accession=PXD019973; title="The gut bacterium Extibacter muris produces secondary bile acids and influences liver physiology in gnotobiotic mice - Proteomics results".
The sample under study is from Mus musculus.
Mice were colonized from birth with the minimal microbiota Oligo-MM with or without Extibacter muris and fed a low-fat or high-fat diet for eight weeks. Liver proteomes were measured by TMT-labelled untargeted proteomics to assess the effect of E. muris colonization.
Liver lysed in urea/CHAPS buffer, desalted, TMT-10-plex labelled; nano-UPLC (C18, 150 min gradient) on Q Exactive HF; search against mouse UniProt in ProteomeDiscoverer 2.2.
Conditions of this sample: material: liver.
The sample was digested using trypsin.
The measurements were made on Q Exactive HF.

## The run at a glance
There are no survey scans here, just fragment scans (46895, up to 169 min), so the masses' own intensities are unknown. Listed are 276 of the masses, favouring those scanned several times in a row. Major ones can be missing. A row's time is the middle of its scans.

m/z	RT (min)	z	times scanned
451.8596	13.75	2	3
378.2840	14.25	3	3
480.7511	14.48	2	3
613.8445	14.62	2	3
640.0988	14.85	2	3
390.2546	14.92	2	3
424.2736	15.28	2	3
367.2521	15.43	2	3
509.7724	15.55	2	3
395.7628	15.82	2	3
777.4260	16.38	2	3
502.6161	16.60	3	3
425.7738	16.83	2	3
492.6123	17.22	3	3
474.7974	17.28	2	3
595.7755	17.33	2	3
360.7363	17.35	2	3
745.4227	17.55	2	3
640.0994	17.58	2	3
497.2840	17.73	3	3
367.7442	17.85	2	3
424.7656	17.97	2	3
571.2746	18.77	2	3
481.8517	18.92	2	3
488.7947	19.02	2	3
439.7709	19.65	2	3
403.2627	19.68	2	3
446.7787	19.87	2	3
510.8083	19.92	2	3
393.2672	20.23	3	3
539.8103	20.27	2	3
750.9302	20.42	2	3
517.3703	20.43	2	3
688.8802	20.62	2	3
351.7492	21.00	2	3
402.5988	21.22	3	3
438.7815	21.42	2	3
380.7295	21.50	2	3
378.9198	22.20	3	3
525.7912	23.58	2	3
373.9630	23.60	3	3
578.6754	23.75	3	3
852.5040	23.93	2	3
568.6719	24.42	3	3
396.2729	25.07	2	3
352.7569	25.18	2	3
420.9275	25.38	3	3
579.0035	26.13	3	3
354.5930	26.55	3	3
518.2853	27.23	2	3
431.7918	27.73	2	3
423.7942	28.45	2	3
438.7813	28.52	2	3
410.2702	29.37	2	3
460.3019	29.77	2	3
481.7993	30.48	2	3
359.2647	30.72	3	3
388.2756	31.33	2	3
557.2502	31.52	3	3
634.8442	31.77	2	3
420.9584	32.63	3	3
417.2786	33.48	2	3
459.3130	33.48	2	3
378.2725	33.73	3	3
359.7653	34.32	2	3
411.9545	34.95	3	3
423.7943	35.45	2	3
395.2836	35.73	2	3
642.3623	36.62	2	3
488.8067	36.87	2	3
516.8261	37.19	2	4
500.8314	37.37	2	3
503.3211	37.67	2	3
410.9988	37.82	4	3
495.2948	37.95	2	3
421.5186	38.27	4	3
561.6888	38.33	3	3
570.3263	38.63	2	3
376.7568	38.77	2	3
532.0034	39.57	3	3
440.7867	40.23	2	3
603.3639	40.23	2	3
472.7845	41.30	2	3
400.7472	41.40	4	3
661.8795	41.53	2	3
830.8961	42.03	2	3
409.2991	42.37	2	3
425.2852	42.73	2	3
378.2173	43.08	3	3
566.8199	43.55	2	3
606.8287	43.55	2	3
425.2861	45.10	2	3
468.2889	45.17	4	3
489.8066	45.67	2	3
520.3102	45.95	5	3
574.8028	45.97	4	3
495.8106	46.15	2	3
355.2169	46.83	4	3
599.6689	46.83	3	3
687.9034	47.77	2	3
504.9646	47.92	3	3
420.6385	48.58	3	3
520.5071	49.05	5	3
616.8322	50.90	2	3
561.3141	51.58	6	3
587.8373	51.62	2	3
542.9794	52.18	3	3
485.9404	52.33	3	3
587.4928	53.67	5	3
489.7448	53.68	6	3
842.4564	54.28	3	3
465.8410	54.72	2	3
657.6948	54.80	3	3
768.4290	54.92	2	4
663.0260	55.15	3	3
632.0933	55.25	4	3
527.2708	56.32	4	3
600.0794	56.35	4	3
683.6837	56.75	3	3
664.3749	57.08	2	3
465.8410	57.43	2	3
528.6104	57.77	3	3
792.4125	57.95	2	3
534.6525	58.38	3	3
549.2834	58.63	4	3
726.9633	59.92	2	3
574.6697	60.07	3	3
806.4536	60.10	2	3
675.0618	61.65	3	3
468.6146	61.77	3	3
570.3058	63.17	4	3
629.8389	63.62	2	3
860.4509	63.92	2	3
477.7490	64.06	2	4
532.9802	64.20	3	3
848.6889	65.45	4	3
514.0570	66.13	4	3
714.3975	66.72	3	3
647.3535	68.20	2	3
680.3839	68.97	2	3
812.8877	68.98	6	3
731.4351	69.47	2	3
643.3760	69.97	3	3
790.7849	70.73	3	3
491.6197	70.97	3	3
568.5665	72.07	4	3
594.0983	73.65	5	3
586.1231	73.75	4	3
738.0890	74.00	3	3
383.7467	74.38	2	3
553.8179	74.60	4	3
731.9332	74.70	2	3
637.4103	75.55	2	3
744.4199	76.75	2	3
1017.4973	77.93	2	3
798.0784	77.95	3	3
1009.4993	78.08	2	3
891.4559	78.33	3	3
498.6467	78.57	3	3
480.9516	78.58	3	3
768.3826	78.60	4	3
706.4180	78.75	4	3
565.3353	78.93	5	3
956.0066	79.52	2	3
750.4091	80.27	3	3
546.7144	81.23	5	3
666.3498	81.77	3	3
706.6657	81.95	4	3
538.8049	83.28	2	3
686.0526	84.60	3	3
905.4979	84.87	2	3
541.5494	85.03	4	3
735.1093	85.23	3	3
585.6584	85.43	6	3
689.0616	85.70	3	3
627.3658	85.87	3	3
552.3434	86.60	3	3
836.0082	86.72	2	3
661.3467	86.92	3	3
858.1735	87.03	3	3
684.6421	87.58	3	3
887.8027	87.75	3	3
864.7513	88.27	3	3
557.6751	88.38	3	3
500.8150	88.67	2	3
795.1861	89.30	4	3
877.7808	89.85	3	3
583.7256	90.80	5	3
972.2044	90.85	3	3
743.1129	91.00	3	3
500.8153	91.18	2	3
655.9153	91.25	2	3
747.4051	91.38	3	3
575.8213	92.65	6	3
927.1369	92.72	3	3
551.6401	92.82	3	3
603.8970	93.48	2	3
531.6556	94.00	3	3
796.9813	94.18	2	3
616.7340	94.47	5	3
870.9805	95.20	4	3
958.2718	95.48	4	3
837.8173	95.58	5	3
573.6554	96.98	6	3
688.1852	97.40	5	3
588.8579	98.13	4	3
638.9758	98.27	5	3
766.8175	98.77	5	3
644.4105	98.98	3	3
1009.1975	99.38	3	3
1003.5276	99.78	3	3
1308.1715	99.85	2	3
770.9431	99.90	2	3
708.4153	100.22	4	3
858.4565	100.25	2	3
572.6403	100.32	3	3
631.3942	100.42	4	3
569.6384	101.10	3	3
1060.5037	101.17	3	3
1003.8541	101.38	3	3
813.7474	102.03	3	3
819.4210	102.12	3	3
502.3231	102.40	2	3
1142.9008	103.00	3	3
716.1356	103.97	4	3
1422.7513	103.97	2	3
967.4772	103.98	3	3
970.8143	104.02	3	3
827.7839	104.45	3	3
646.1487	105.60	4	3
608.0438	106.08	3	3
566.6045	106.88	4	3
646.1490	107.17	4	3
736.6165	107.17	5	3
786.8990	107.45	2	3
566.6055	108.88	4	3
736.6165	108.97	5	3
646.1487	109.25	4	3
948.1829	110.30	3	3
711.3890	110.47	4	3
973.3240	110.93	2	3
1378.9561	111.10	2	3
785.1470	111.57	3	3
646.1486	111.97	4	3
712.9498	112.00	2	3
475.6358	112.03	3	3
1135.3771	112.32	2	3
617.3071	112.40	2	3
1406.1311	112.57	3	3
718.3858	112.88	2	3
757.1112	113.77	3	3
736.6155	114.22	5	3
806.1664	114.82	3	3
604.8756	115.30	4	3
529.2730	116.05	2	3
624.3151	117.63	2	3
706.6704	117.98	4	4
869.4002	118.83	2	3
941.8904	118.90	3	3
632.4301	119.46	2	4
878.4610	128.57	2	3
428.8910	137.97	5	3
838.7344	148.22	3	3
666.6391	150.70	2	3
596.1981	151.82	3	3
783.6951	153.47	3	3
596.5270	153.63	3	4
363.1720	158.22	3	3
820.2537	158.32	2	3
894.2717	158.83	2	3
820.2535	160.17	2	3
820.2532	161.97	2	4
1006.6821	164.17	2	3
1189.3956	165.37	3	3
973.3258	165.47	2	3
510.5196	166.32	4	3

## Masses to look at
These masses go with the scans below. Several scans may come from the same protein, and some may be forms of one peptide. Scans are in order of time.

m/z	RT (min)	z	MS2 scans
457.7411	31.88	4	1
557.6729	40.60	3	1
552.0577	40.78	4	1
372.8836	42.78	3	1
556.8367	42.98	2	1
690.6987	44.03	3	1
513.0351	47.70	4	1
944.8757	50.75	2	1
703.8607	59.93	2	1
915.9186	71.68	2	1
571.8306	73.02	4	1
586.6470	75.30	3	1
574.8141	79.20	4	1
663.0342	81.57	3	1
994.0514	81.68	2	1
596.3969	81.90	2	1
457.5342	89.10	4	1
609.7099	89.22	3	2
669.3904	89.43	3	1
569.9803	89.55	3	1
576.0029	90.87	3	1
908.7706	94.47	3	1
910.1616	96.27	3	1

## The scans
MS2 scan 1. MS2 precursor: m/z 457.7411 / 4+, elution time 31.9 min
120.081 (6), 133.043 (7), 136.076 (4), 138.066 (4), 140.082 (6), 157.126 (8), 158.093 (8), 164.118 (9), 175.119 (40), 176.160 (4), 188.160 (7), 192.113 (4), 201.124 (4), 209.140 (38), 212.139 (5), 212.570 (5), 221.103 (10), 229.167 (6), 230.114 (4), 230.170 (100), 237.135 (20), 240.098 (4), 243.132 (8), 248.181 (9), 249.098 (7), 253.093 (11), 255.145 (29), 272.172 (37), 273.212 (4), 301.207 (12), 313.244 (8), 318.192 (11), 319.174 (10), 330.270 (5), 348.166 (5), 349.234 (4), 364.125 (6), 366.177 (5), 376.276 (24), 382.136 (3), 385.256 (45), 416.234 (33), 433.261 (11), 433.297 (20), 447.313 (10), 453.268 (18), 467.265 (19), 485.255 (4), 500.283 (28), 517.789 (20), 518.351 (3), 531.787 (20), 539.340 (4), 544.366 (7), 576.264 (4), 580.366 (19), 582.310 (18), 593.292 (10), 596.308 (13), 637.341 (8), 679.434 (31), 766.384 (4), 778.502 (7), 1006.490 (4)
Assigned peaks: 230.170 (whole tag), 385.256 (y3), 175.119 (y1), 272.172 (y2), 416.234 (b2), 255.145 (y2-NH3), 500.283 (y4), 531.787 (b5++), 467.265 (b4++), 596.308 (b6++), 301.207 (b1), 319.174 (y5++), 637.341 (y5), 158.093 (y1-NH3), 133.043 (immonium C(cam)), 364.125 (int. EHD-H2O), 366.177 (int. HDI), 766.384 (y6), 273.212 (a1), 576.264 (b3), 382.136 (int. EHD)
Interpretation: [TMT6plex]-ADC[Carbamidomethyl]K[TMT6plex]EEHDIPR [99%]
Source protein: Inorganic pyrophosphatase 2, mitochondrial (Ppa2, Q91VM9)

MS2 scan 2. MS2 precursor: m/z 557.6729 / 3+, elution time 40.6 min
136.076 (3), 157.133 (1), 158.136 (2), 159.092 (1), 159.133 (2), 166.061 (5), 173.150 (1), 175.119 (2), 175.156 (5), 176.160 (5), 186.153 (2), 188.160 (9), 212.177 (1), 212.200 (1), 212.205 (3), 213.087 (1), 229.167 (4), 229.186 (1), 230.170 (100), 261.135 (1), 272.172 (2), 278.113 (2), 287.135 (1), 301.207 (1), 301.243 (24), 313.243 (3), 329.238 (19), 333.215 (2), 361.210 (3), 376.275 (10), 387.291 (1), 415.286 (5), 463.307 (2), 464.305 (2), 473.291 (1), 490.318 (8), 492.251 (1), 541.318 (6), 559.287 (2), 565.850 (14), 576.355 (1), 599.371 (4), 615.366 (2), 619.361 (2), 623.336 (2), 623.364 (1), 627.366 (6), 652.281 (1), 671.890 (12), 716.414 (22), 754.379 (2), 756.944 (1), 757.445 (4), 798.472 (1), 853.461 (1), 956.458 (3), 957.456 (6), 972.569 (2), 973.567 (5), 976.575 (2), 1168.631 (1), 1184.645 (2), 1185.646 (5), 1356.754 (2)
Assigned peaks: 230.170 (whole tag), 301.243 (a1), 716.414 (y4), 329.238 (b1), 565.850 (y6++), 671.890 (y8++), 376.275 (y1), 490.318 (y2), 541.318 (b3), 627.366 (int. PDGK[TMT6plex]), 619.361 (y3), 623.364 (y7++), 473.291 (y2-NH3), 853.461 (int. PDGK[TMT6plex]PE)
Interpretation: [TMT6plex]-VPDGK[TMT6plex]PENK[TMT6plex] [99%]
Source protein: Inorganic pyrophosphatase 2, mitochondrial (Ppa2, Q91VM9)

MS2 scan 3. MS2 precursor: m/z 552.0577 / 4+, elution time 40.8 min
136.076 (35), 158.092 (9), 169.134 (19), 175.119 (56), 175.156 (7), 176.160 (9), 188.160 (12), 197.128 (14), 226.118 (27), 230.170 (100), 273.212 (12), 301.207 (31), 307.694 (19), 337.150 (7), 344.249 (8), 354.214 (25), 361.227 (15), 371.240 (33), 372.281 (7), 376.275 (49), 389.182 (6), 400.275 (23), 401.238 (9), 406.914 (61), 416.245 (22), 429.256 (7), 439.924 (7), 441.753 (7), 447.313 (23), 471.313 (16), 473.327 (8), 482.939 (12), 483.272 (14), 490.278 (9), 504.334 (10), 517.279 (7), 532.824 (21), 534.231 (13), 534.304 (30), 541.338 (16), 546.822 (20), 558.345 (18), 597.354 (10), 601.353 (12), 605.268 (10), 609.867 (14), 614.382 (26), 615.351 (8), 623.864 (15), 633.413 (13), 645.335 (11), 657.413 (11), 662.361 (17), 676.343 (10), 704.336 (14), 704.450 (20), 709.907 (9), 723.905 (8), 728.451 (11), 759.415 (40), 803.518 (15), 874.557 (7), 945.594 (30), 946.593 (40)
Assigned peaks: 230.170 (whole tag), 175.119 (y1), 759.415 (y6), 136.076 (immonium Y), 371.240 (y3), 534.304 (y4), 614.382 (b3), 354.214 (y3-NH3), 416.245 (b8+++), 546.822 (b7-NH3++), 307.694 (b3++), 662.361 (y5), 623.864 (b8++), 483.272 (b10+++ 13C), 482.939 (b10+++), 645.335 (y5-NH3), 597.354 (b3-NH3), 490.278 (b6-NH3++), 158.092 (y1-NH3), 615.351 (b8-NH3++), 723.905 (b10++), 441.753 (b5-NH3++), 439.924 (b9+++), 517.279 (y4-NH3), 389.182 (int. PQY)
Interpretation: [TMT6plex]-RLDERPIHAEPQYPVR [99%]
Source protein: Cadherin-2 (Cdh2, P15116)

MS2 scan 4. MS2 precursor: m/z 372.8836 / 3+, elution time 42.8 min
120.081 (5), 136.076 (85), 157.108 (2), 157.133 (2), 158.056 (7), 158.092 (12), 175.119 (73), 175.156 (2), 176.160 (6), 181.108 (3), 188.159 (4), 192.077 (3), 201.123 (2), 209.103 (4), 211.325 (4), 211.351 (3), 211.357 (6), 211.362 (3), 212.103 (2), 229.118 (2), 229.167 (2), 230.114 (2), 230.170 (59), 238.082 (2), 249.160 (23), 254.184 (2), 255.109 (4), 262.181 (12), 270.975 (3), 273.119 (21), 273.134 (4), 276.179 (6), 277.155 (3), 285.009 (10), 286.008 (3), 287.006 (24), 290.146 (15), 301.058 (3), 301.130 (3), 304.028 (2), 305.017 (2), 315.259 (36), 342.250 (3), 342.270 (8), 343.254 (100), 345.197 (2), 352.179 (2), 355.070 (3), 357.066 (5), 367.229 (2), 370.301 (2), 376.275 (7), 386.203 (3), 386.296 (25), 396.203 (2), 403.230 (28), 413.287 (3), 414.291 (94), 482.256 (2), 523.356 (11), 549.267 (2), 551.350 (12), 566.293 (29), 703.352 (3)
Assigned peaks: 343.254 (b1), 414.291 (b2), 136.076 (immonium Y), 175.119 (y1), 230.170 (whole tag), 315.259 (a1), 566.293 (y4), 403.230 (y3), 386.296 (a2), 249.160 (int. YI-CO), 273.119 (y2-NH3), 290.146 (y2), 158.092 (y1-NH3), 551.350 (b3), 523.356 (a3), 276.179 (b3++), 273.134 (int. HY-CO), 209.103 (int. AH), 386.203 (y3-NH3), 277.155 (int. YI), 181.108 (int. AH-CO), 703.352 (y5), 301.130 (int. HY), 352.179 (y5++), 229.118 (int. ID), 157.108 (y1-H2O), 549.267 (y4-NH3), 201.123 (int. ID-CO)
Interpretation: [TMT6plex]-LAHYIDR [99%]
Source protein: Lamin-B2 (Lmnb2, P21619) (or a close relative)

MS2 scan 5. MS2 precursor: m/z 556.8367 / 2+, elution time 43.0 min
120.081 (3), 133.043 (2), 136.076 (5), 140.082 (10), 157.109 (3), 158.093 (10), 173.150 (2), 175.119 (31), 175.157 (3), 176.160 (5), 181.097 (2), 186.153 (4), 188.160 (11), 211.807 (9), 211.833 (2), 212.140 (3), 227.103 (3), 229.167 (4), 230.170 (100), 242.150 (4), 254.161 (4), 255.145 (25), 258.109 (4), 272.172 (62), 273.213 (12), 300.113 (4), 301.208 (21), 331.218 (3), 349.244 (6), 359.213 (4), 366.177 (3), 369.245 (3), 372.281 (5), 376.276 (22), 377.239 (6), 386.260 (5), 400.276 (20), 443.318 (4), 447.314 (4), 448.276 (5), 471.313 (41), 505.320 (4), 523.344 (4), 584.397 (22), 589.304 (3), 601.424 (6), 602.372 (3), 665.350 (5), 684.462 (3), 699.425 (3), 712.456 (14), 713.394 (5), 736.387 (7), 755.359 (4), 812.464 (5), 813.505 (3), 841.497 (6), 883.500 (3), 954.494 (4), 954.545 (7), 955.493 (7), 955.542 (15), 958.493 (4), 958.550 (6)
Assigned peaks: 230.170 (whole tag), 272.172 (y2), 471.313 (b3), 175.119 (y1), 255.145 (y2-NH3), 584.397 (b4), 301.208 (b1), 400.276 (b2), 712.456 (b5), 273.213 (a1), 158.093 (y1-NH3), 841.497 (b6), 372.281 (a2), 812.464 (y7), 713.394 (y6), 254.161 (y2-H2O), 443.318 (a3), 258.109 (int. QE), 242.150 (int. LQ), 684.462 (a5), 157.109 (y1-H2O), 227.103 (int. EP), 813.505 (a6)
Interpretation: [TMT6plex]-AVALQEPR [99%]
Source protein: La-related protein 4 (Larp4, Q8BWW4)

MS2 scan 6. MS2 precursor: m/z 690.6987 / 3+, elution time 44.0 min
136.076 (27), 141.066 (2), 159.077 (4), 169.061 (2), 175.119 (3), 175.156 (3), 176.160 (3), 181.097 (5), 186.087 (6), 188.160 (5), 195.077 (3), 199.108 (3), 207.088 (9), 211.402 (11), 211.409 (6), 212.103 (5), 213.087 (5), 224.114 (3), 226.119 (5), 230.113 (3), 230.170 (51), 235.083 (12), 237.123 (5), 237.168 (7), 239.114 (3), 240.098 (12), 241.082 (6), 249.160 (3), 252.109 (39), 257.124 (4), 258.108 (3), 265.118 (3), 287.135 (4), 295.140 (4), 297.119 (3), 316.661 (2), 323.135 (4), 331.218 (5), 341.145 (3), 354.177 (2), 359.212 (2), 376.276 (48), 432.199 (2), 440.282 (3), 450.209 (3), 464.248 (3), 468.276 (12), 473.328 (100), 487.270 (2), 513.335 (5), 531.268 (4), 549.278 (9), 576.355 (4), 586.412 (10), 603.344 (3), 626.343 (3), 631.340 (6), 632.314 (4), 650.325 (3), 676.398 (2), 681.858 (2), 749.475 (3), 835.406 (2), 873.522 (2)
Assigned peaks: 473.328 (y2), 230.170 (whole tag), 376.276 (y1), 252.109 (b2), 136.076 (immonium Y), 240.098 (int. QE-H2O), 235.083 (b2-NH3), 586.412 (y3), 549.278 (b5), 237.168 (y2++), 186.087 (int. GQ), 237.123 (int. TY-CO), 212.103 (int. NP), 181.097 (int. PT-H2O), 632.314 (b6-H2O), 159.077 (int. TG), 287.135 (int. TGQ), 531.268 (b5-H2O), 257.124 (int. QQ), 450.209 (b4), 258.108 (int. QE), 199.108 (int. PT), 650.325 (b6), 265.118 (int. TY), 230.113 (int. QT), 749.475 (y4), 224.114 (a2), 432.199 (b4-H2O), 354.177 (b7++), 835.406 (b8), 141.066 (int. TG-H2O), 316.661 (b6-H2O++)
Interpretation: HNPTVTGQQEQTYLPK[TMT6plex] [99%]
Source protein: La-related protein 4 (Larp4, Q8BWW4)

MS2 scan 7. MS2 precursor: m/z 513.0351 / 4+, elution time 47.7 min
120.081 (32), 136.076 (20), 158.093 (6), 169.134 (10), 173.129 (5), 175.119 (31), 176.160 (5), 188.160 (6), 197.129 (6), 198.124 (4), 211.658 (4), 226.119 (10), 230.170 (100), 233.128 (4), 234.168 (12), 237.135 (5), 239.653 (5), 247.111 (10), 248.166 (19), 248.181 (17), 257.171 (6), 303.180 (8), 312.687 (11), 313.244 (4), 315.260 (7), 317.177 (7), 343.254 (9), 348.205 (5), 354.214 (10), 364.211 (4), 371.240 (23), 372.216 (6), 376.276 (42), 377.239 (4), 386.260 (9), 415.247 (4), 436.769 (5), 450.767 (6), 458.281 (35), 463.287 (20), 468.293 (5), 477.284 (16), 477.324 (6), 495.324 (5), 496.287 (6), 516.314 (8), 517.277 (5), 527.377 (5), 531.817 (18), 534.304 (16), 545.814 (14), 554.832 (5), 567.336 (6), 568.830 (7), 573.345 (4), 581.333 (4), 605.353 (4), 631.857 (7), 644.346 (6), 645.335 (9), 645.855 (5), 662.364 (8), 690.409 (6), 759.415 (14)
Relative to scan 3, the neutral mass is about 156.09 Da lighter. The peaks in common include that scan's y1, y3, y4, y5 and y6. Shifted by that mass, divided by the ion's charge: that scan's b3 to 458.281 (b2 here), b8++ to 545.814 (b7++ here), b8+++ to 364.211 (b7+++ here), b10++ to 645.855 (b9++ here).
Assigned peaks: 230.170 (whole tag), 458.281 (b2), 175.119 (y1), 371.240 (y3), 136.076 (immonium Y), 534.304 (y4), 477.284 (b6++), 545.814 (b7++), 759.415 (y6), 354.214 (y3-NH3), 645.335 (y5-NH3), 343.254 (b1), 662.364 (y5), 315.260 (a1), 496.287 (int. ERPI), 158.093 (y1-NH3), 372.216 (b4++), 645.855 (b9++), 348.205 (int. PIH), 517.277 (y4-NH3), 581.333 (b8++), 364.211 (b7+++)
Interpretation: [TMT6plex]-LDERPIHAEPQYPVR [99%]
Source protein: Cadherin-2 (Cdh2, P15116)

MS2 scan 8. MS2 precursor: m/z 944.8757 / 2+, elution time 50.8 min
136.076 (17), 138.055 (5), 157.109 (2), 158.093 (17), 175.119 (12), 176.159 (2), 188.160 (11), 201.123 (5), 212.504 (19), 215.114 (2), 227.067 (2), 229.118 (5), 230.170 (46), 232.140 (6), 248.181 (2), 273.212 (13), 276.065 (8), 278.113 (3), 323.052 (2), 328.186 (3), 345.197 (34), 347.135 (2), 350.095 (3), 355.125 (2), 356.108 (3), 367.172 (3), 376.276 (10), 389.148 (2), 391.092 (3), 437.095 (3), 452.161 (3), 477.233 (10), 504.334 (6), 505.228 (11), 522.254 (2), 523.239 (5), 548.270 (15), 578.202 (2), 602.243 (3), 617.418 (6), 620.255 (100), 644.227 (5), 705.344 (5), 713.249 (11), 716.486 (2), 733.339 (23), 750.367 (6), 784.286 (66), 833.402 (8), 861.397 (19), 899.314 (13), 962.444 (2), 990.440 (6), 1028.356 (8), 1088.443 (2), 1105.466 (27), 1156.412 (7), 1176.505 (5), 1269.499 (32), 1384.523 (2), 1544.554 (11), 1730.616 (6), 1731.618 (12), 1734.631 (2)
Assigned peaks: -
Interpretation: unidentified

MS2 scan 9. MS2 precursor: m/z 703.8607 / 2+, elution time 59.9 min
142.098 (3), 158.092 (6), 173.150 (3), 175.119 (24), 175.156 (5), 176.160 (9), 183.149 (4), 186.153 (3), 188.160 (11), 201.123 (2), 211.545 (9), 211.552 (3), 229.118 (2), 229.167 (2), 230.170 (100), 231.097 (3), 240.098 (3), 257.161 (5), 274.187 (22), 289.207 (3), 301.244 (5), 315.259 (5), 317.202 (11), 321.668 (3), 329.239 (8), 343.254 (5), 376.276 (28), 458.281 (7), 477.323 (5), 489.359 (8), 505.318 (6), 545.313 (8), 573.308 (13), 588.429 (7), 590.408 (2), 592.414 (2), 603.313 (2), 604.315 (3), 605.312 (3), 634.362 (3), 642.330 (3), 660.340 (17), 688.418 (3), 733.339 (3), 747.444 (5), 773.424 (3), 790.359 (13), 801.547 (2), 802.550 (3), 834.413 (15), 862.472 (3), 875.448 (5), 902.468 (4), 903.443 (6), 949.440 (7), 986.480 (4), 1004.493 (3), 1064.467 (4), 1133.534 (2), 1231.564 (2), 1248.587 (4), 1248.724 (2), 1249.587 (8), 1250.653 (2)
Assigned peaks: 230.170 (whole tag), 175.119 (y1), 274.187 (y2), 834.413 (y7), 790.359 (b5), 573.308 (b3), 545.313 (a3), 458.281 (b2), 949.440 (y8), 158.092 (y1-NH3), 903.443 (b6), 315.259 (a1), 257.161 (y2-NH3), 343.254 (b1), 875.448 (a6), 986.480 (b7-H2O), 1064.467 (y9), 733.339 (b4), 1004.493 (b7), 1133.534 (b8)
Interpretation: [TMT6plex]-LDDC[Carbamidomethyl]GLTEVR [99%]
Source protein: Ribonuclease inhibitor (Rnh1, Q91VI7)
Likely interfering peptide: [TMT6plex]-SIDDLEEK[TMT6plex], 2+, precursor 703.89. Ions: 376.276 (y1), 505.318 (y2), 634.362 (y3), 660.340 (b4), 747.444 (y4), 773.424 (b5), 862.472 (y5), 902.468 (b6)

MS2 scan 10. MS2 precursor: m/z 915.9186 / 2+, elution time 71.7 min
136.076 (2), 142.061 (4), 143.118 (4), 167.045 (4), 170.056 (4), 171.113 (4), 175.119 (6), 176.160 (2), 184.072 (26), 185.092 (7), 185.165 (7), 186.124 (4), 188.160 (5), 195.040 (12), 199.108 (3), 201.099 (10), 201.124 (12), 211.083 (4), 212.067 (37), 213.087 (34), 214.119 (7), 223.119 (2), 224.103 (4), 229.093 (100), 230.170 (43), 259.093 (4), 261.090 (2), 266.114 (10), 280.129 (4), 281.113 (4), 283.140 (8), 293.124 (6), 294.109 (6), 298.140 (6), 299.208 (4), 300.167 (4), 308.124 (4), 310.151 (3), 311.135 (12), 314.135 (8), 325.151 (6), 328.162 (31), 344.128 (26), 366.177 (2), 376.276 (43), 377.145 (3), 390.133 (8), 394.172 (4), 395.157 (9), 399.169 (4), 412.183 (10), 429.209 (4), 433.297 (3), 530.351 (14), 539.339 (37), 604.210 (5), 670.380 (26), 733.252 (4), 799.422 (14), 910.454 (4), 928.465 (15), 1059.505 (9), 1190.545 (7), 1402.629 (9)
Assigned peaks: 229.093 (b2), 376.276 (y1), 230.170 (whole tag), 212.067 (b2-NH3), 539.339 (y2), 213.087 (int. PD), 328.162 (b3), 670.380 (y3), 344.128 (int. PDM), 928.465 (y5), 799.422 (y4), 311.135 (b3-NH3), 201.124 (int. VT), 201.099 (a2), 412.183 (b4-NH3), 1402.629 (y9), 1059.505 (y6), 314.135 (int. TPD), 390.133 (int. MEE), 185.092 (int. PD-CO), 1190.545 (y7), 214.119 (int. NV), 604.210 (int. PDMME), 910.454 (y5-H2O), 300.167 (a3), 259.093 (int. EE), 211.083 (b2-H2O), 733.252 (int. PDMMEE), 429.209 (b4), 171.113 (int. TP-CO), 186.124 (int. NV-CO), 199.108 (int. TP), 310.151 (b3-H2O), 136.076 (immonium Y), 261.090 (int. ME)
Interpretation: NNVTPDMMEEMYK[TMT6plex] [99%]
Source protein: Large ribosomal subunit protein uL18 (Rpl5, P47962)

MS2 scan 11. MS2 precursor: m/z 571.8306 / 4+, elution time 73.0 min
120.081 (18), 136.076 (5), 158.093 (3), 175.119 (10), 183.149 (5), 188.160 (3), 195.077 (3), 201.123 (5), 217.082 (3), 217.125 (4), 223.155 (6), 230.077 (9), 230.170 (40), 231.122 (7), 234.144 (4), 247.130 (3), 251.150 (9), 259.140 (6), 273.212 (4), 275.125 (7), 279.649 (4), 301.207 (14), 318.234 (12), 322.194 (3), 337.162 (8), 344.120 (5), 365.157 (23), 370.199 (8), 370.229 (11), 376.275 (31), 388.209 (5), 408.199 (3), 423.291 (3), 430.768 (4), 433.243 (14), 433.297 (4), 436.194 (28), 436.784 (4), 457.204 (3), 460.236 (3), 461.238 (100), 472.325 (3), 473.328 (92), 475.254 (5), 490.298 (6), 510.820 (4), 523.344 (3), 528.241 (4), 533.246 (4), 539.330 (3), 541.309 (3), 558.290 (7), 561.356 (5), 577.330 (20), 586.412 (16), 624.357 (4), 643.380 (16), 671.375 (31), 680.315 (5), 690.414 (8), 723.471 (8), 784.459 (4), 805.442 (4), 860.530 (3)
Assigned peaks: 461.238 (b2), 473.328 (y2), 230.170 (whole tag), 376.275 (y1), 671.375 (b4), 643.380 (a4), 586.412 (y3), 301.207 (b1), 433.243 (a2), 230.077 (int. ND), 251.150 (int. LH), 723.471 (y4), 558.290 (b3), 275.125 (int. HH), 223.155 (int. LH-CO), 388.209 (int. LHH), 344.120 (int. NDN), 784.459 (b5), 273.212 (a1), 430.768 (y5++), 457.204 (int. NDNI), 860.530 (y5), 247.130 (int. HH-CO)
Interpretation: [TMT6plex]-AC[Carbamidomethyl]PLLANDNILHHLPK[TMT6plex] [99%]
Source protein: Arylacetamide deacetylase (Aadac, Q99PG0)

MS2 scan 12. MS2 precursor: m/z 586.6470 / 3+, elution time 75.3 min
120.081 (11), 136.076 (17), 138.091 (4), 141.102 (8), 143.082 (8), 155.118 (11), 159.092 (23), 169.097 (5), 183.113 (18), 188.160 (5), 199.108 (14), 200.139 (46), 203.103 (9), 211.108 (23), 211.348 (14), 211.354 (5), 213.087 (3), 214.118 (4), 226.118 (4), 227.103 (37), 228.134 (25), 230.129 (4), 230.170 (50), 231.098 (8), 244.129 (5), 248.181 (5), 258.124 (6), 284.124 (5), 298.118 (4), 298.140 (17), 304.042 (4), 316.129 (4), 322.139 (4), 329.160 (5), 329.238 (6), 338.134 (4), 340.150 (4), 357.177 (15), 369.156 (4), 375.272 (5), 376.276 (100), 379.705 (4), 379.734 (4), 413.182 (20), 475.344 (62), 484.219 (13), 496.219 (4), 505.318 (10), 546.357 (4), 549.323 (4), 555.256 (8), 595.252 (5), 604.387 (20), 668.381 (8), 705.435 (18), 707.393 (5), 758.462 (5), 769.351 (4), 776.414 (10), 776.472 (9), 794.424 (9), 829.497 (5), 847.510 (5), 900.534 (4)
Assigned peaks: 376.276 (y1), 475.344 (y2), 230.170 (whole tag), 200.139 (a2), 227.103 (int. EP), 228.134 (b2), 211.108 (b2-NH3), 159.092 (immonium W), 604.387 (y3), 413.182 (int. PEW), 705.435 (y4), 357.177 (b3), 199.108 (int. EP-CO), 484.219 (int. PEWA), 203.103 (int. TE-CO), 776.472 (y5), 143.082 (int. AA), 555.256 (int. PEWAA), 231.098 (int. TE), 258.124 (int. WA), 758.462 (y5-H2O), 829.497 (y6-H2O), 329.160 (int. WAA), 847.510 (y6), 244.129 (int. AAT), 769.351 (b6), 226.118 (int. AAT-H2O), 298.118 (int. EW-H2O), 230.129 (int. WA-CO), 340.150 (b3-NH3), 214.118 (int. AAA), 900.534 (y7-H2O), 379.734 (y5-H2O++), 316.129 (int. EW), 213.087 (int. TE-H2O)
Interpretation: NLEPEWAAAATEVK[TMT6plex] [99%]
Source protein: Protein disulfide-isomerase A6 (Pdia6, Q922R8)

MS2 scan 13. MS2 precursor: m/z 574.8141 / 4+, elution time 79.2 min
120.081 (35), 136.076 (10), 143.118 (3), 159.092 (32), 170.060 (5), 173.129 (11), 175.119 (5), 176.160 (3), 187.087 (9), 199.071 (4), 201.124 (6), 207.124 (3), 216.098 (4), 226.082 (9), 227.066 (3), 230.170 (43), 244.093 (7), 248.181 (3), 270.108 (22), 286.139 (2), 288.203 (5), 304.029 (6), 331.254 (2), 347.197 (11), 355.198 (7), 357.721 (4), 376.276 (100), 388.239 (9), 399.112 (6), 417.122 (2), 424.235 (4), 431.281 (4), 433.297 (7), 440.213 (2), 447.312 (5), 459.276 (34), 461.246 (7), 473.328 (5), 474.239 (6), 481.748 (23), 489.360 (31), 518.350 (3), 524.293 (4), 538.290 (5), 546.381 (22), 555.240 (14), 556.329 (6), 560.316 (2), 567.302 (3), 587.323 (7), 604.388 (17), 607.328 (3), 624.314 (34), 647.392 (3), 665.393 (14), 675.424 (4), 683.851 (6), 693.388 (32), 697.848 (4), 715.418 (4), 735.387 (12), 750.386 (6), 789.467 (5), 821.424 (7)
Assigned peaks: 376.276 (y1), 230.170 (whole tag), 120.081 (immonium F), 459.276 (b3), 624.314 (b11++), 693.388 (b5), 489.360 (y2), 481.748 (b8++), 546.381 (y3), 270.108 (int. PGD), 665.393 (a5), 555.240 (int. PGDIGD), 347.197 (b5++), 388.239 (b2), 226.082 (int. NE-H2O), 244.093 (int. NE), 556.329 (b4), 538.290 (b9++), 789.467 (y5), 424.235 (b7++), 697.848 (b12++), 675.424 (y4), 431.281 (a3), 216.098 (int. NE-CO), 440.213 (int. PGDIG), 286.139 (int. GDI)
Interpretation: [TMT6plex]-SAAPHPGDIGDFINEGLK[TMT6plex] [99%]
Source protein: Cadherin-2 (Cdh2, P15116)

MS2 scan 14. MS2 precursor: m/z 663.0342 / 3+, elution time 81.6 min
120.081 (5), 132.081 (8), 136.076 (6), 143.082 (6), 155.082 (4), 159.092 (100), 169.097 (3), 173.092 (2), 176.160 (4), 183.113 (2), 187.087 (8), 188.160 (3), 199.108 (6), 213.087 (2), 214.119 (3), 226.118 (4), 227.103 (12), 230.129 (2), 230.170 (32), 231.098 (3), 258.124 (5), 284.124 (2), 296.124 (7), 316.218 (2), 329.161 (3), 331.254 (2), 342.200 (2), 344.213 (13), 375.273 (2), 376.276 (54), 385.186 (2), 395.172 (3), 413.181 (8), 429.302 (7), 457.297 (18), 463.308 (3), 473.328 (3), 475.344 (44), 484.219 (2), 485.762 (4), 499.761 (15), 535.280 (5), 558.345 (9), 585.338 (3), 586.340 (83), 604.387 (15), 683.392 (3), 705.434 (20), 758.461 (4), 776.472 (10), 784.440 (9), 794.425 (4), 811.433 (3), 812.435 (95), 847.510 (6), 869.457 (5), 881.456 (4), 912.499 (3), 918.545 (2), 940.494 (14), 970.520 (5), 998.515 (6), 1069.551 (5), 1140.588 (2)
Relative to scan 12, the neutral mass is about 229.16 Da heavier. The peaks in common include scan 12's y1, y2, y3, y4, y5 and y6. Moved by the same mass: that scan's b2 to 457.297, b3 to 586.340, b6 to 998.515.
Assigned peaks: 159.092 (immonium W), 812.435 (b5), 586.340 (b3), 376.276 (y1), 475.344 (y2), 230.170 (whole tag), 705.434 (y4), 457.297 (b2), 604.387 (y3), 344.213 (b1), 227.103 (int. EP), 776.472 (y5), 558.345 (a3), 784.440 (a5), 413.181 (int. PEW), 429.302 (a2), 998.515 (b6), 199.108 (int. EP-CO), 847.510 (y6), 143.082 (int. AA), 970.520 (a6), 258.124 (int. WA), 1069.551 (b7), 155.082 (int. AT-H2O), 758.461 (y5-H2O), 794.425 (b5-H2O), 683.392 (b4), 214.119 (int. AAA), 231.098 (int. TE), 329.161 (int. WAA), 395.172 (int. PEW-H2O), 213.087 (int. TE-H2O), 173.092 (int. AT), 230.129 (int. WA-CO), 484.219 (int. PEWA), 316.218 (a1), 1140.588 (b8), 918.545 (y7)
Interpretation: [TMT6plex]-NLEPEWAAAATEVK[TMT6plex] [99%]
Source protein: Protein disulfide-isomerase A6 (Pdia6, Q922R8)

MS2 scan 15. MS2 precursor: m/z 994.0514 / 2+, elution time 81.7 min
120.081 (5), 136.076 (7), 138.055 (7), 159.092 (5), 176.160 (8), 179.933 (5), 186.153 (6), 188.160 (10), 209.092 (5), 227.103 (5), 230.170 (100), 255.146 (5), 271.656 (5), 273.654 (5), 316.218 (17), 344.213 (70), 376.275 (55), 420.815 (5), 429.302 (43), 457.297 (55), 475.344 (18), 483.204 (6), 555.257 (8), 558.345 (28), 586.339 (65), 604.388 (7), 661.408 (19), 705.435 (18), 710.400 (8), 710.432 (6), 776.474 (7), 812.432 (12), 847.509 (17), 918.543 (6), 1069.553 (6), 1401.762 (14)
Same neutral mass as scan 14, in a different charge state and at about the same time. The peaks in common include that scan's b7, y1, y2, y3, y4, y5, y6 and y7.
Assigned peaks: 230.170 (whole tag), 344.213 (b1), 586.339 (b3), 457.297 (b2), 376.275 (y1), 429.302 (a2), 558.345 (a3), 705.435 (y4), 475.344 (y2), 847.509 (y6), 316.218 (a1), 1401.762 (y11), 812.432 (b5), 555.257 (int. PEWAA), 604.388 (y3), 776.474 (y5), 918.543 (y7), 1069.553 (b7), 159.092 (immonium W), 227.103 (int. EP), 209.092 (int. EP-H2O)
Interpretation: [TMT6plex]-NLEPEWAAAATEVK[TMT6plex] [99%]
Source protein: Protein disulfide-isomerase A6 (Pdia6, Q922R8)

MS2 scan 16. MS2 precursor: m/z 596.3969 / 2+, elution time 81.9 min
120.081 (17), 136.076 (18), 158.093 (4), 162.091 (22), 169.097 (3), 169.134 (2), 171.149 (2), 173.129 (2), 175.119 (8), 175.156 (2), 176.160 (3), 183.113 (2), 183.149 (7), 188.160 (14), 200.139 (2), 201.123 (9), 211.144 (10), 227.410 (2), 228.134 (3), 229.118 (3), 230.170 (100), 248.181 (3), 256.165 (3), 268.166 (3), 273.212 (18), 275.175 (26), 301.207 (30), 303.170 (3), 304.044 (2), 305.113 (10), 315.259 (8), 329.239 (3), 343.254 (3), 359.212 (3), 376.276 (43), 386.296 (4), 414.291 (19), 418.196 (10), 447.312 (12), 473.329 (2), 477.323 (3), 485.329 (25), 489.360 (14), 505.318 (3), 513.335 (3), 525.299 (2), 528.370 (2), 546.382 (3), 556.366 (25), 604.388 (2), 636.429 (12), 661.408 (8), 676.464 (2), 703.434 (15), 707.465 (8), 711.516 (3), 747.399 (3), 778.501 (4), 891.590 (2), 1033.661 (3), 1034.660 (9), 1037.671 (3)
Assigned peaks: 230.170 (whole tag), 376.276 (y1), 301.207 (b1), 485.329 (b3), 556.366 (b4), 414.291 (b2), 273.212 (a1), 120.081 (immonium F), 703.434 (b5), 489.360 (y2), 636.429 (y3), 707.465 (y4), 778.501 (y5), 386.296 (a2), 256.165 (int. LAA), 891.590 (y6), 528.370 (a4)
Interpretation: [TMT6plex]-ALAAFLK[TMT6plex] [99%]
Source protein: Small ribosomal subunit protein eS19 (Rps19, Q9CZX8)

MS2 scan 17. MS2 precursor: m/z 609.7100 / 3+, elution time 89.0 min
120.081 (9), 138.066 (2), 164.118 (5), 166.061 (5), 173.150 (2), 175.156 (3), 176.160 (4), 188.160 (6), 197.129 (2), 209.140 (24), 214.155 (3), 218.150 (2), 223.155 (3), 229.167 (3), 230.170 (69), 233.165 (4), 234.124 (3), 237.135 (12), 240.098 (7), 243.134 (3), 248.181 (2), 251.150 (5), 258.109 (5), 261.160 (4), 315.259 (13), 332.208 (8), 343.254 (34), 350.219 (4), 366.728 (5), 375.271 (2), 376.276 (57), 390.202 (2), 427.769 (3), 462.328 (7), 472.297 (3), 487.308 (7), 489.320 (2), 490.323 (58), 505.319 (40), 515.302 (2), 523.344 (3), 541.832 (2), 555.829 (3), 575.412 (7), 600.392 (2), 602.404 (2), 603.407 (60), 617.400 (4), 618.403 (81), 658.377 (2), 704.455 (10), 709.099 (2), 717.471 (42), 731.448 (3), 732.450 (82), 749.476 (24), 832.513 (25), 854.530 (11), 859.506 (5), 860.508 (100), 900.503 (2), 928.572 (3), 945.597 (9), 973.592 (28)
Assigned peaks: 860.508 (b5), 732.450 (b4), 618.403 (y3), 230.170 (whole tag), 603.407 (b3), 490.323 (b2), 376.276 (y1), 717.471 (y4), 505.319 (y2), 343.254 (b1), 973.592 (b6), 832.513 (a5), 209.140 (int. HV-CO), 315.259 (a1), 237.135 (int. HV), 854.530 (y5), 704.455 (a4), 945.597 (a6), 120.081 (immonium F), 575.412 (a3), 462.328 (a2), 240.098 (int. EQ-H2O), 487.308 (y2-H2O), 251.150 (int. IH), 258.109 (int. EQ), 350.219 (int. IHV), 233.165 (int. FL-CO), 261.160 (int. FL), 555.829 (b7++), 223.155 (int. IH-CO), 427.769 (y5++), 243.134 (int. LE), 600.392 (y3-H2O), 390.202 (int. FLE)
Interpretation: [TMT6plex]-LFLEQIHVLEK[TMT6plex] [99%]
Source protein: Major urinary protein 2 (Mup2, P11589)

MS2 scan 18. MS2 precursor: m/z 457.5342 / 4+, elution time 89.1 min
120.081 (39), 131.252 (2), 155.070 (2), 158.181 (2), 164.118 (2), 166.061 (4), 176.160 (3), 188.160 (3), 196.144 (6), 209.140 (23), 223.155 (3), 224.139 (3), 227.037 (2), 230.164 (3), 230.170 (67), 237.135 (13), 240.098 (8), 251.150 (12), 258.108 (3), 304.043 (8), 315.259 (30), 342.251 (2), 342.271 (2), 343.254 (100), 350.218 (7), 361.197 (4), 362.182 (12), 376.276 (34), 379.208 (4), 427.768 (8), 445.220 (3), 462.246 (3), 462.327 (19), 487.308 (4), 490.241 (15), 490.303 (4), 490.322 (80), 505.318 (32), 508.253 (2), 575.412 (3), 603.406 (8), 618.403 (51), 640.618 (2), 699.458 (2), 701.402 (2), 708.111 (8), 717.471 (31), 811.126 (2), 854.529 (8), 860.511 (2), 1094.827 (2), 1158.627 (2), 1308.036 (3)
The same neutral mass as scan 17, at another charge and at about the same time. Shared peaks include that scan's b3, b5, y1, y2, y3, y4, y5 and y5++.
Assigned peaks: 343.254 (b1), 490.322 (b2), 230.170 (whole tag), 618.403 (y3), 120.081 (immonium F), 376.276 (y1), 505.318 (y2), 717.471 (y4), 315.259 (a1), 209.140 (int. HV-CO), 462.327 (a2), 237.135 (int. HV), 251.150 (int. IH), 854.529 (y5), 240.098 (int. EQ-H2O), 603.406 (b3), 427.768 (y5++), 350.218 (int. IHV), 487.308 (y2-H2O), 379.208 (int. QIH), 575.412 (a3), 223.155 (int. IH-CO), 258.108 (int. EQ), 860.511 (b5), 508.253 (int. EQIH), 699.458 (y4-H2O)
Interpretation: [TMT6plex]-LFLEQIHVLEK[TMT6plex] [99%]
Source protein: Major urinary protein 2 (Mup2, P11589)

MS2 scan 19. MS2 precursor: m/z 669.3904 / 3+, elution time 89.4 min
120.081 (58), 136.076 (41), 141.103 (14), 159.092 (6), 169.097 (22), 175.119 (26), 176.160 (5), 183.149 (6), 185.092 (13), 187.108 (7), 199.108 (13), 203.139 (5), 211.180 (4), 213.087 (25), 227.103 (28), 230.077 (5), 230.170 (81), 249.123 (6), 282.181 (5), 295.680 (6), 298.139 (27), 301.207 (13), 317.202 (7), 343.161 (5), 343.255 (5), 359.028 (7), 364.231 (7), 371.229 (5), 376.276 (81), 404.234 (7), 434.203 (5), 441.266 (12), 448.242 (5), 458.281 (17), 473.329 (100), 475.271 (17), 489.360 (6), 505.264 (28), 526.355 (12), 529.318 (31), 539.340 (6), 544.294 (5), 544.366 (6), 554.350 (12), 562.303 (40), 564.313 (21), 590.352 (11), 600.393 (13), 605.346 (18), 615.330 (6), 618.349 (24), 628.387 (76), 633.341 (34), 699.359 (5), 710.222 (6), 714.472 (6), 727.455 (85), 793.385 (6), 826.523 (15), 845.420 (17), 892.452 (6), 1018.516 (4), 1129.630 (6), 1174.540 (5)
Assigned peaks: 473.329 (y2), 727.455 (b5), 376.276 (y1), 230.170 (whole tag), 628.387 (b4), 136.076 (immonium Y), 529.318 (b3), 458.281 (b2), 826.523 (b6), 600.393 (a4), 526.355 (y3-H2O), 544.366 (y3), 714.472 (y5), 1129.630 (b9), 282.181 (int. LAP), 343.255 (b1)
Interpretation: [TMT6plex]-LDAVVVSTDYGLAPK[TMT6plex] [99%]
Source protein: Arylacetamide deacetylase (Aadac, Q99PG0)

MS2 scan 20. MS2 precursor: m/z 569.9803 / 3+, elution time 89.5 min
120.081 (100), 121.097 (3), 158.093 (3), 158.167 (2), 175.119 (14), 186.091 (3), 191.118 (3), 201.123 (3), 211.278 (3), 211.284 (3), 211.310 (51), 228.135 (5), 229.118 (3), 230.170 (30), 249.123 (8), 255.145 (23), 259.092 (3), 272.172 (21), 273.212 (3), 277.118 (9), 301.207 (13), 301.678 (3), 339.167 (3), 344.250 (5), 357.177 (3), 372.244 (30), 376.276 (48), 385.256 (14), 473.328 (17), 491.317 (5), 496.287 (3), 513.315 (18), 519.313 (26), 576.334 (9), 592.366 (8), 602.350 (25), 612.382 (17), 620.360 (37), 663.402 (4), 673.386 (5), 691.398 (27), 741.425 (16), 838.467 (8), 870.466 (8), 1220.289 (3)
Assigned peaks: 120.081 (immonium F), 620.360 (b4), 372.244 (b2), 230.170 (whole tag), 691.398 (b5), 519.313 (b3), 602.350 (b4-H2O), 255.145 (y2-NH3), 272.172 (y2), 513.315 (y4), 612.382 (y5), 741.425 (y6), 385.256 (y3), 175.119 (y1), 301.207 (b1), 277.118 (int. FE), 870.466 (y7), 838.467 (b6), 249.123 (int. FT), 592.366 (a4), 673.386 (b5-H2O), 228.135 (int. VQ), 344.250 (a2), 491.317 (a3), 663.402 (a5), 496.287 (y4-NH3), 339.167 (int. EVQ-H2O), 201.123 (int. EV-CO), 273.212 (a1), 259.092 (int. EE), 357.177 (int. EVQ), 158.093 (y1-NH3), 229.118 (int. EV)
Interpretation: [TMT6plex]-AAFTAFEEVQLPR [99%]
Source protein: Coiled-coil domain-containing protein 124 (Ccdc124, Q9D8X2)

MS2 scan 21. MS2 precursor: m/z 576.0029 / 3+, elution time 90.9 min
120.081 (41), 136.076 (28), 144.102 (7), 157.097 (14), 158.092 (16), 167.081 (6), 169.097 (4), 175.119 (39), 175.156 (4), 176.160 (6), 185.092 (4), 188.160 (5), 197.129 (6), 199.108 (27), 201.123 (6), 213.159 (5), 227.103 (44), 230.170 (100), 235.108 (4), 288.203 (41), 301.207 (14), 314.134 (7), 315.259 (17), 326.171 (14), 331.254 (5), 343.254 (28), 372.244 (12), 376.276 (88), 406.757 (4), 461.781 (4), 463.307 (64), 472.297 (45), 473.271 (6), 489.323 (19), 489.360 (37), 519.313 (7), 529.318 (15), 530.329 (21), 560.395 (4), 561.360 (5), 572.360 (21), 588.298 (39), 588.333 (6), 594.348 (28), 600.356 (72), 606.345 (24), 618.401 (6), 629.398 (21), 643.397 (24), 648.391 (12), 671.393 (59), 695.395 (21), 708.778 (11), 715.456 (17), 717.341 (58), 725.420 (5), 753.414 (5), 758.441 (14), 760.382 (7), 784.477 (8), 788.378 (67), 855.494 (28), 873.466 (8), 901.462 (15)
Assigned peaks: 230.170 (whole tag), 600.356 (b3), 671.393 (b4), 472.297 (b2), 288.203 (y2), 175.119 (y1), 343.254 (b1), 855.494 (y7), 643.397 (a4), 629.398 (y5), 572.360 (a3), 530.329 (y4), 315.259 (a1), 158.092 (y1-NH3), 758.441 (y6), 326.171 (int. PEV), 784.477 (b5), 314.134 (int. SPE)
Interpretation: [TMT6plex]-LEQALSPEVLELR [99%]
Source protein: BolA-like protein 1 (Bola1, Q9D8S9)

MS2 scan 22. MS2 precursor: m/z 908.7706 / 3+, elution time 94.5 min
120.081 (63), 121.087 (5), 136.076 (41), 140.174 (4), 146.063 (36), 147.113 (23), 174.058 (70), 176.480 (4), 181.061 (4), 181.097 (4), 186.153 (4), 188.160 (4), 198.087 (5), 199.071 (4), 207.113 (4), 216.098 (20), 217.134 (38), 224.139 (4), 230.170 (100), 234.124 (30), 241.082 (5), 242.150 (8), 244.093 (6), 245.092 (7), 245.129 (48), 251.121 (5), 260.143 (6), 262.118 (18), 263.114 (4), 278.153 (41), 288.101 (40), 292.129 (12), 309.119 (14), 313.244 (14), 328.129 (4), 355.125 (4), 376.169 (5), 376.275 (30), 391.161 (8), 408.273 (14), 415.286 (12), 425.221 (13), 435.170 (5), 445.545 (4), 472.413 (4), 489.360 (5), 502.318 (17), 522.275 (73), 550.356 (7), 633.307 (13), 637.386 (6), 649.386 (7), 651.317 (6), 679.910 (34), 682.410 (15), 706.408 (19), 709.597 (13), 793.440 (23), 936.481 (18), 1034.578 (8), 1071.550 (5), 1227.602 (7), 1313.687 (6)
Assigned peaks: -
Interpretation: unidentified

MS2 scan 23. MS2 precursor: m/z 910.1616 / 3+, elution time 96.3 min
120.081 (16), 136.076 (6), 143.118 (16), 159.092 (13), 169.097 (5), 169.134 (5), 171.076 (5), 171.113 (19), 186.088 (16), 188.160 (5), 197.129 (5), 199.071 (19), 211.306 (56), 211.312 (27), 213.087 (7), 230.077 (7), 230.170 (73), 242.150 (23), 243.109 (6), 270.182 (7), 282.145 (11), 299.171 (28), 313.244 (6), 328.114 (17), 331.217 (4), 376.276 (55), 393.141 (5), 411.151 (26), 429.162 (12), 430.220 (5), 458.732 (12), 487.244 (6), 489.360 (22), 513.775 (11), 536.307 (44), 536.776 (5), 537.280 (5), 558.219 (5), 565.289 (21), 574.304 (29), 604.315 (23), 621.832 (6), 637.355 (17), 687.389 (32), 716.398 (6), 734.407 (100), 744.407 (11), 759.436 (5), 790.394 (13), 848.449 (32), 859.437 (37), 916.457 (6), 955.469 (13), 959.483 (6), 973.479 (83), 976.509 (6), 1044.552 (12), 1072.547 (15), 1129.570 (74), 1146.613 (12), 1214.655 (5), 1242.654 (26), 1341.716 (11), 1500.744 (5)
Assigned peaks: 734.407 (y4), 973.479 (b8), 1129.570 (b10), 230.170 (whole tag), 376.276 (y1), 536.307 (y2), 859.437 (b6), 687.389 (b4), 848.449 (y5), 574.304 (b3), 299.171 (int. LQG), 1242.654 (b11), 242.150 (int. LQ), 171.113 (int. LG), 637.355 (y3), 186.088 (int. QG), 143.118 (int. LG-CO), 1072.547 (b9), 955.469 (b8-H2O), 1146.613 (y8), 1044.552 (a9), 1341.716 (b12), 744.407 (b5), 270.182 (int. VGL), 230.077 (int. GDG), 243.109 (int. QN), 916.457 (b7), 959.483 (y6-NH3), 976.509 (y6), 716.398 (y4-H2O), 1214.655 (a11), 331.217 (b1)
Interpretation: [TMT6plex]-TNELGDGGVGLVLQGLQNPTC[Carbamidomethyl]K[TMT6plex] [99%]
Source protein: Ribonuclease inhibitor (Rnh1, Q91VI7)

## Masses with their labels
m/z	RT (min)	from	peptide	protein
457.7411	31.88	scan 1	[TMT6plex]-ADC[Carbamidomethyl]K[TMT6plex]EEHDIPR	Ppa2
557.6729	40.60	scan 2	[TMT6plex]-VPDGK[TMT6plex]PENK[TMT6plex]	Ppa2
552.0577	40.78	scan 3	[TMT6plex]-RLDERPIHAEPQYPVR	Cdh2
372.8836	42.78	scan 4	[TMT6plex]-LAHYIDR	Lmnb2 (or a close relative)
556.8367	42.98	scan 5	[TMT6plex]-AVALQEPR	Larp4
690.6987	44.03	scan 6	HNPTVTGQQEQTYLPK[TMT6plex]	Larp4
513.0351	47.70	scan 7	[TMT6plex]-LDERPIHAEPQYPVR	Cdh2
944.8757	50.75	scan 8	no label	-
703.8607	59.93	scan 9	[TMT6plex]-LDDC[Carbamidomethyl]GLTEVR	Rnh1
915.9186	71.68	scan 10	NNVTPDMMEEMYK[TMT6plex]	Rpl5
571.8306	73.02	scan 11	[TMT6plex]-AC[Carbamidomethyl]PLLANDNILHHLPK[TMT6plex]	Aadac
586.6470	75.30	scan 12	NLEPEWAAAATEVK[TMT6plex]	Pdia6
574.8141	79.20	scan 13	[TMT6plex]-SAAPHPGDIGDFINEGLK[TMT6plex]	Cdh2
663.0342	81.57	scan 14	[TMT6plex]-NLEPEWAAAATEVK[TMT6plex]	Pdia6
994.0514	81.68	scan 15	[TMT6plex]-NLEPEWAAAATEVK[TMT6plex]	Pdia6
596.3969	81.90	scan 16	[TMT6plex]-ALAAFLK[TMT6plex]	Rps19
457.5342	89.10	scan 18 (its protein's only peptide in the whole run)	[TMT6plex]-LFLEQIHVLEK[TMT6plex]	Mup2 (rests on one peptide)
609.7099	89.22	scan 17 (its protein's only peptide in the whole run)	[TMT6plex]-LFLEQIHVLEK[TMT6plex]	Mup2 (rests on one peptide)
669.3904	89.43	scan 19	[TMT6plex]-LDAVVVSTDYGLAPK[TMT6plex]	Aadac
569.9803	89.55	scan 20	[TMT6plex]-AAFTAFEEVQLPR	Ccdc124
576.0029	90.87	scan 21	[TMT6plex]-LEQALSPEVLELR	Bola1
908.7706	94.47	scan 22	no label	-
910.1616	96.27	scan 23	[TMT6plex]-TNELGDGGVGLVLQGLQNPTC[Carbamidomethyl]K[TMT6plex]	Rnh1

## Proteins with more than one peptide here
- Scans 1 and 2: 2 peptides of Inorganic pyrophosphatase 2, mitochondrial (Ppa2, Q91VM9). These scans cover residues 65-75 and 238-246 of its 330 residues.
- Scans 3, 7 and 13: 3 peptides of Cadherin-2 (Cdh2, P15116). These scans cover residues 808-841 of its 906 residues.
- Scans 5 and 6: 2 peptides of La-related protein 4 (Larp4, Q8BWW4). These scans cover residues 408-423 and 603-610 of its 719 residues.
- Scans 9 and 23: 2 peptides of Ribonuclease inhibitor (Rnh1, Q91VI7). These scans cover residues 30-39 and 60-81 of its 456 residues.
- Scans 11 and 19: 2 peptides of Arylacetamide deacetylase (Aadac, Q99PG0). These scans cover residues 135-149 and 318-333 of its 398 residues.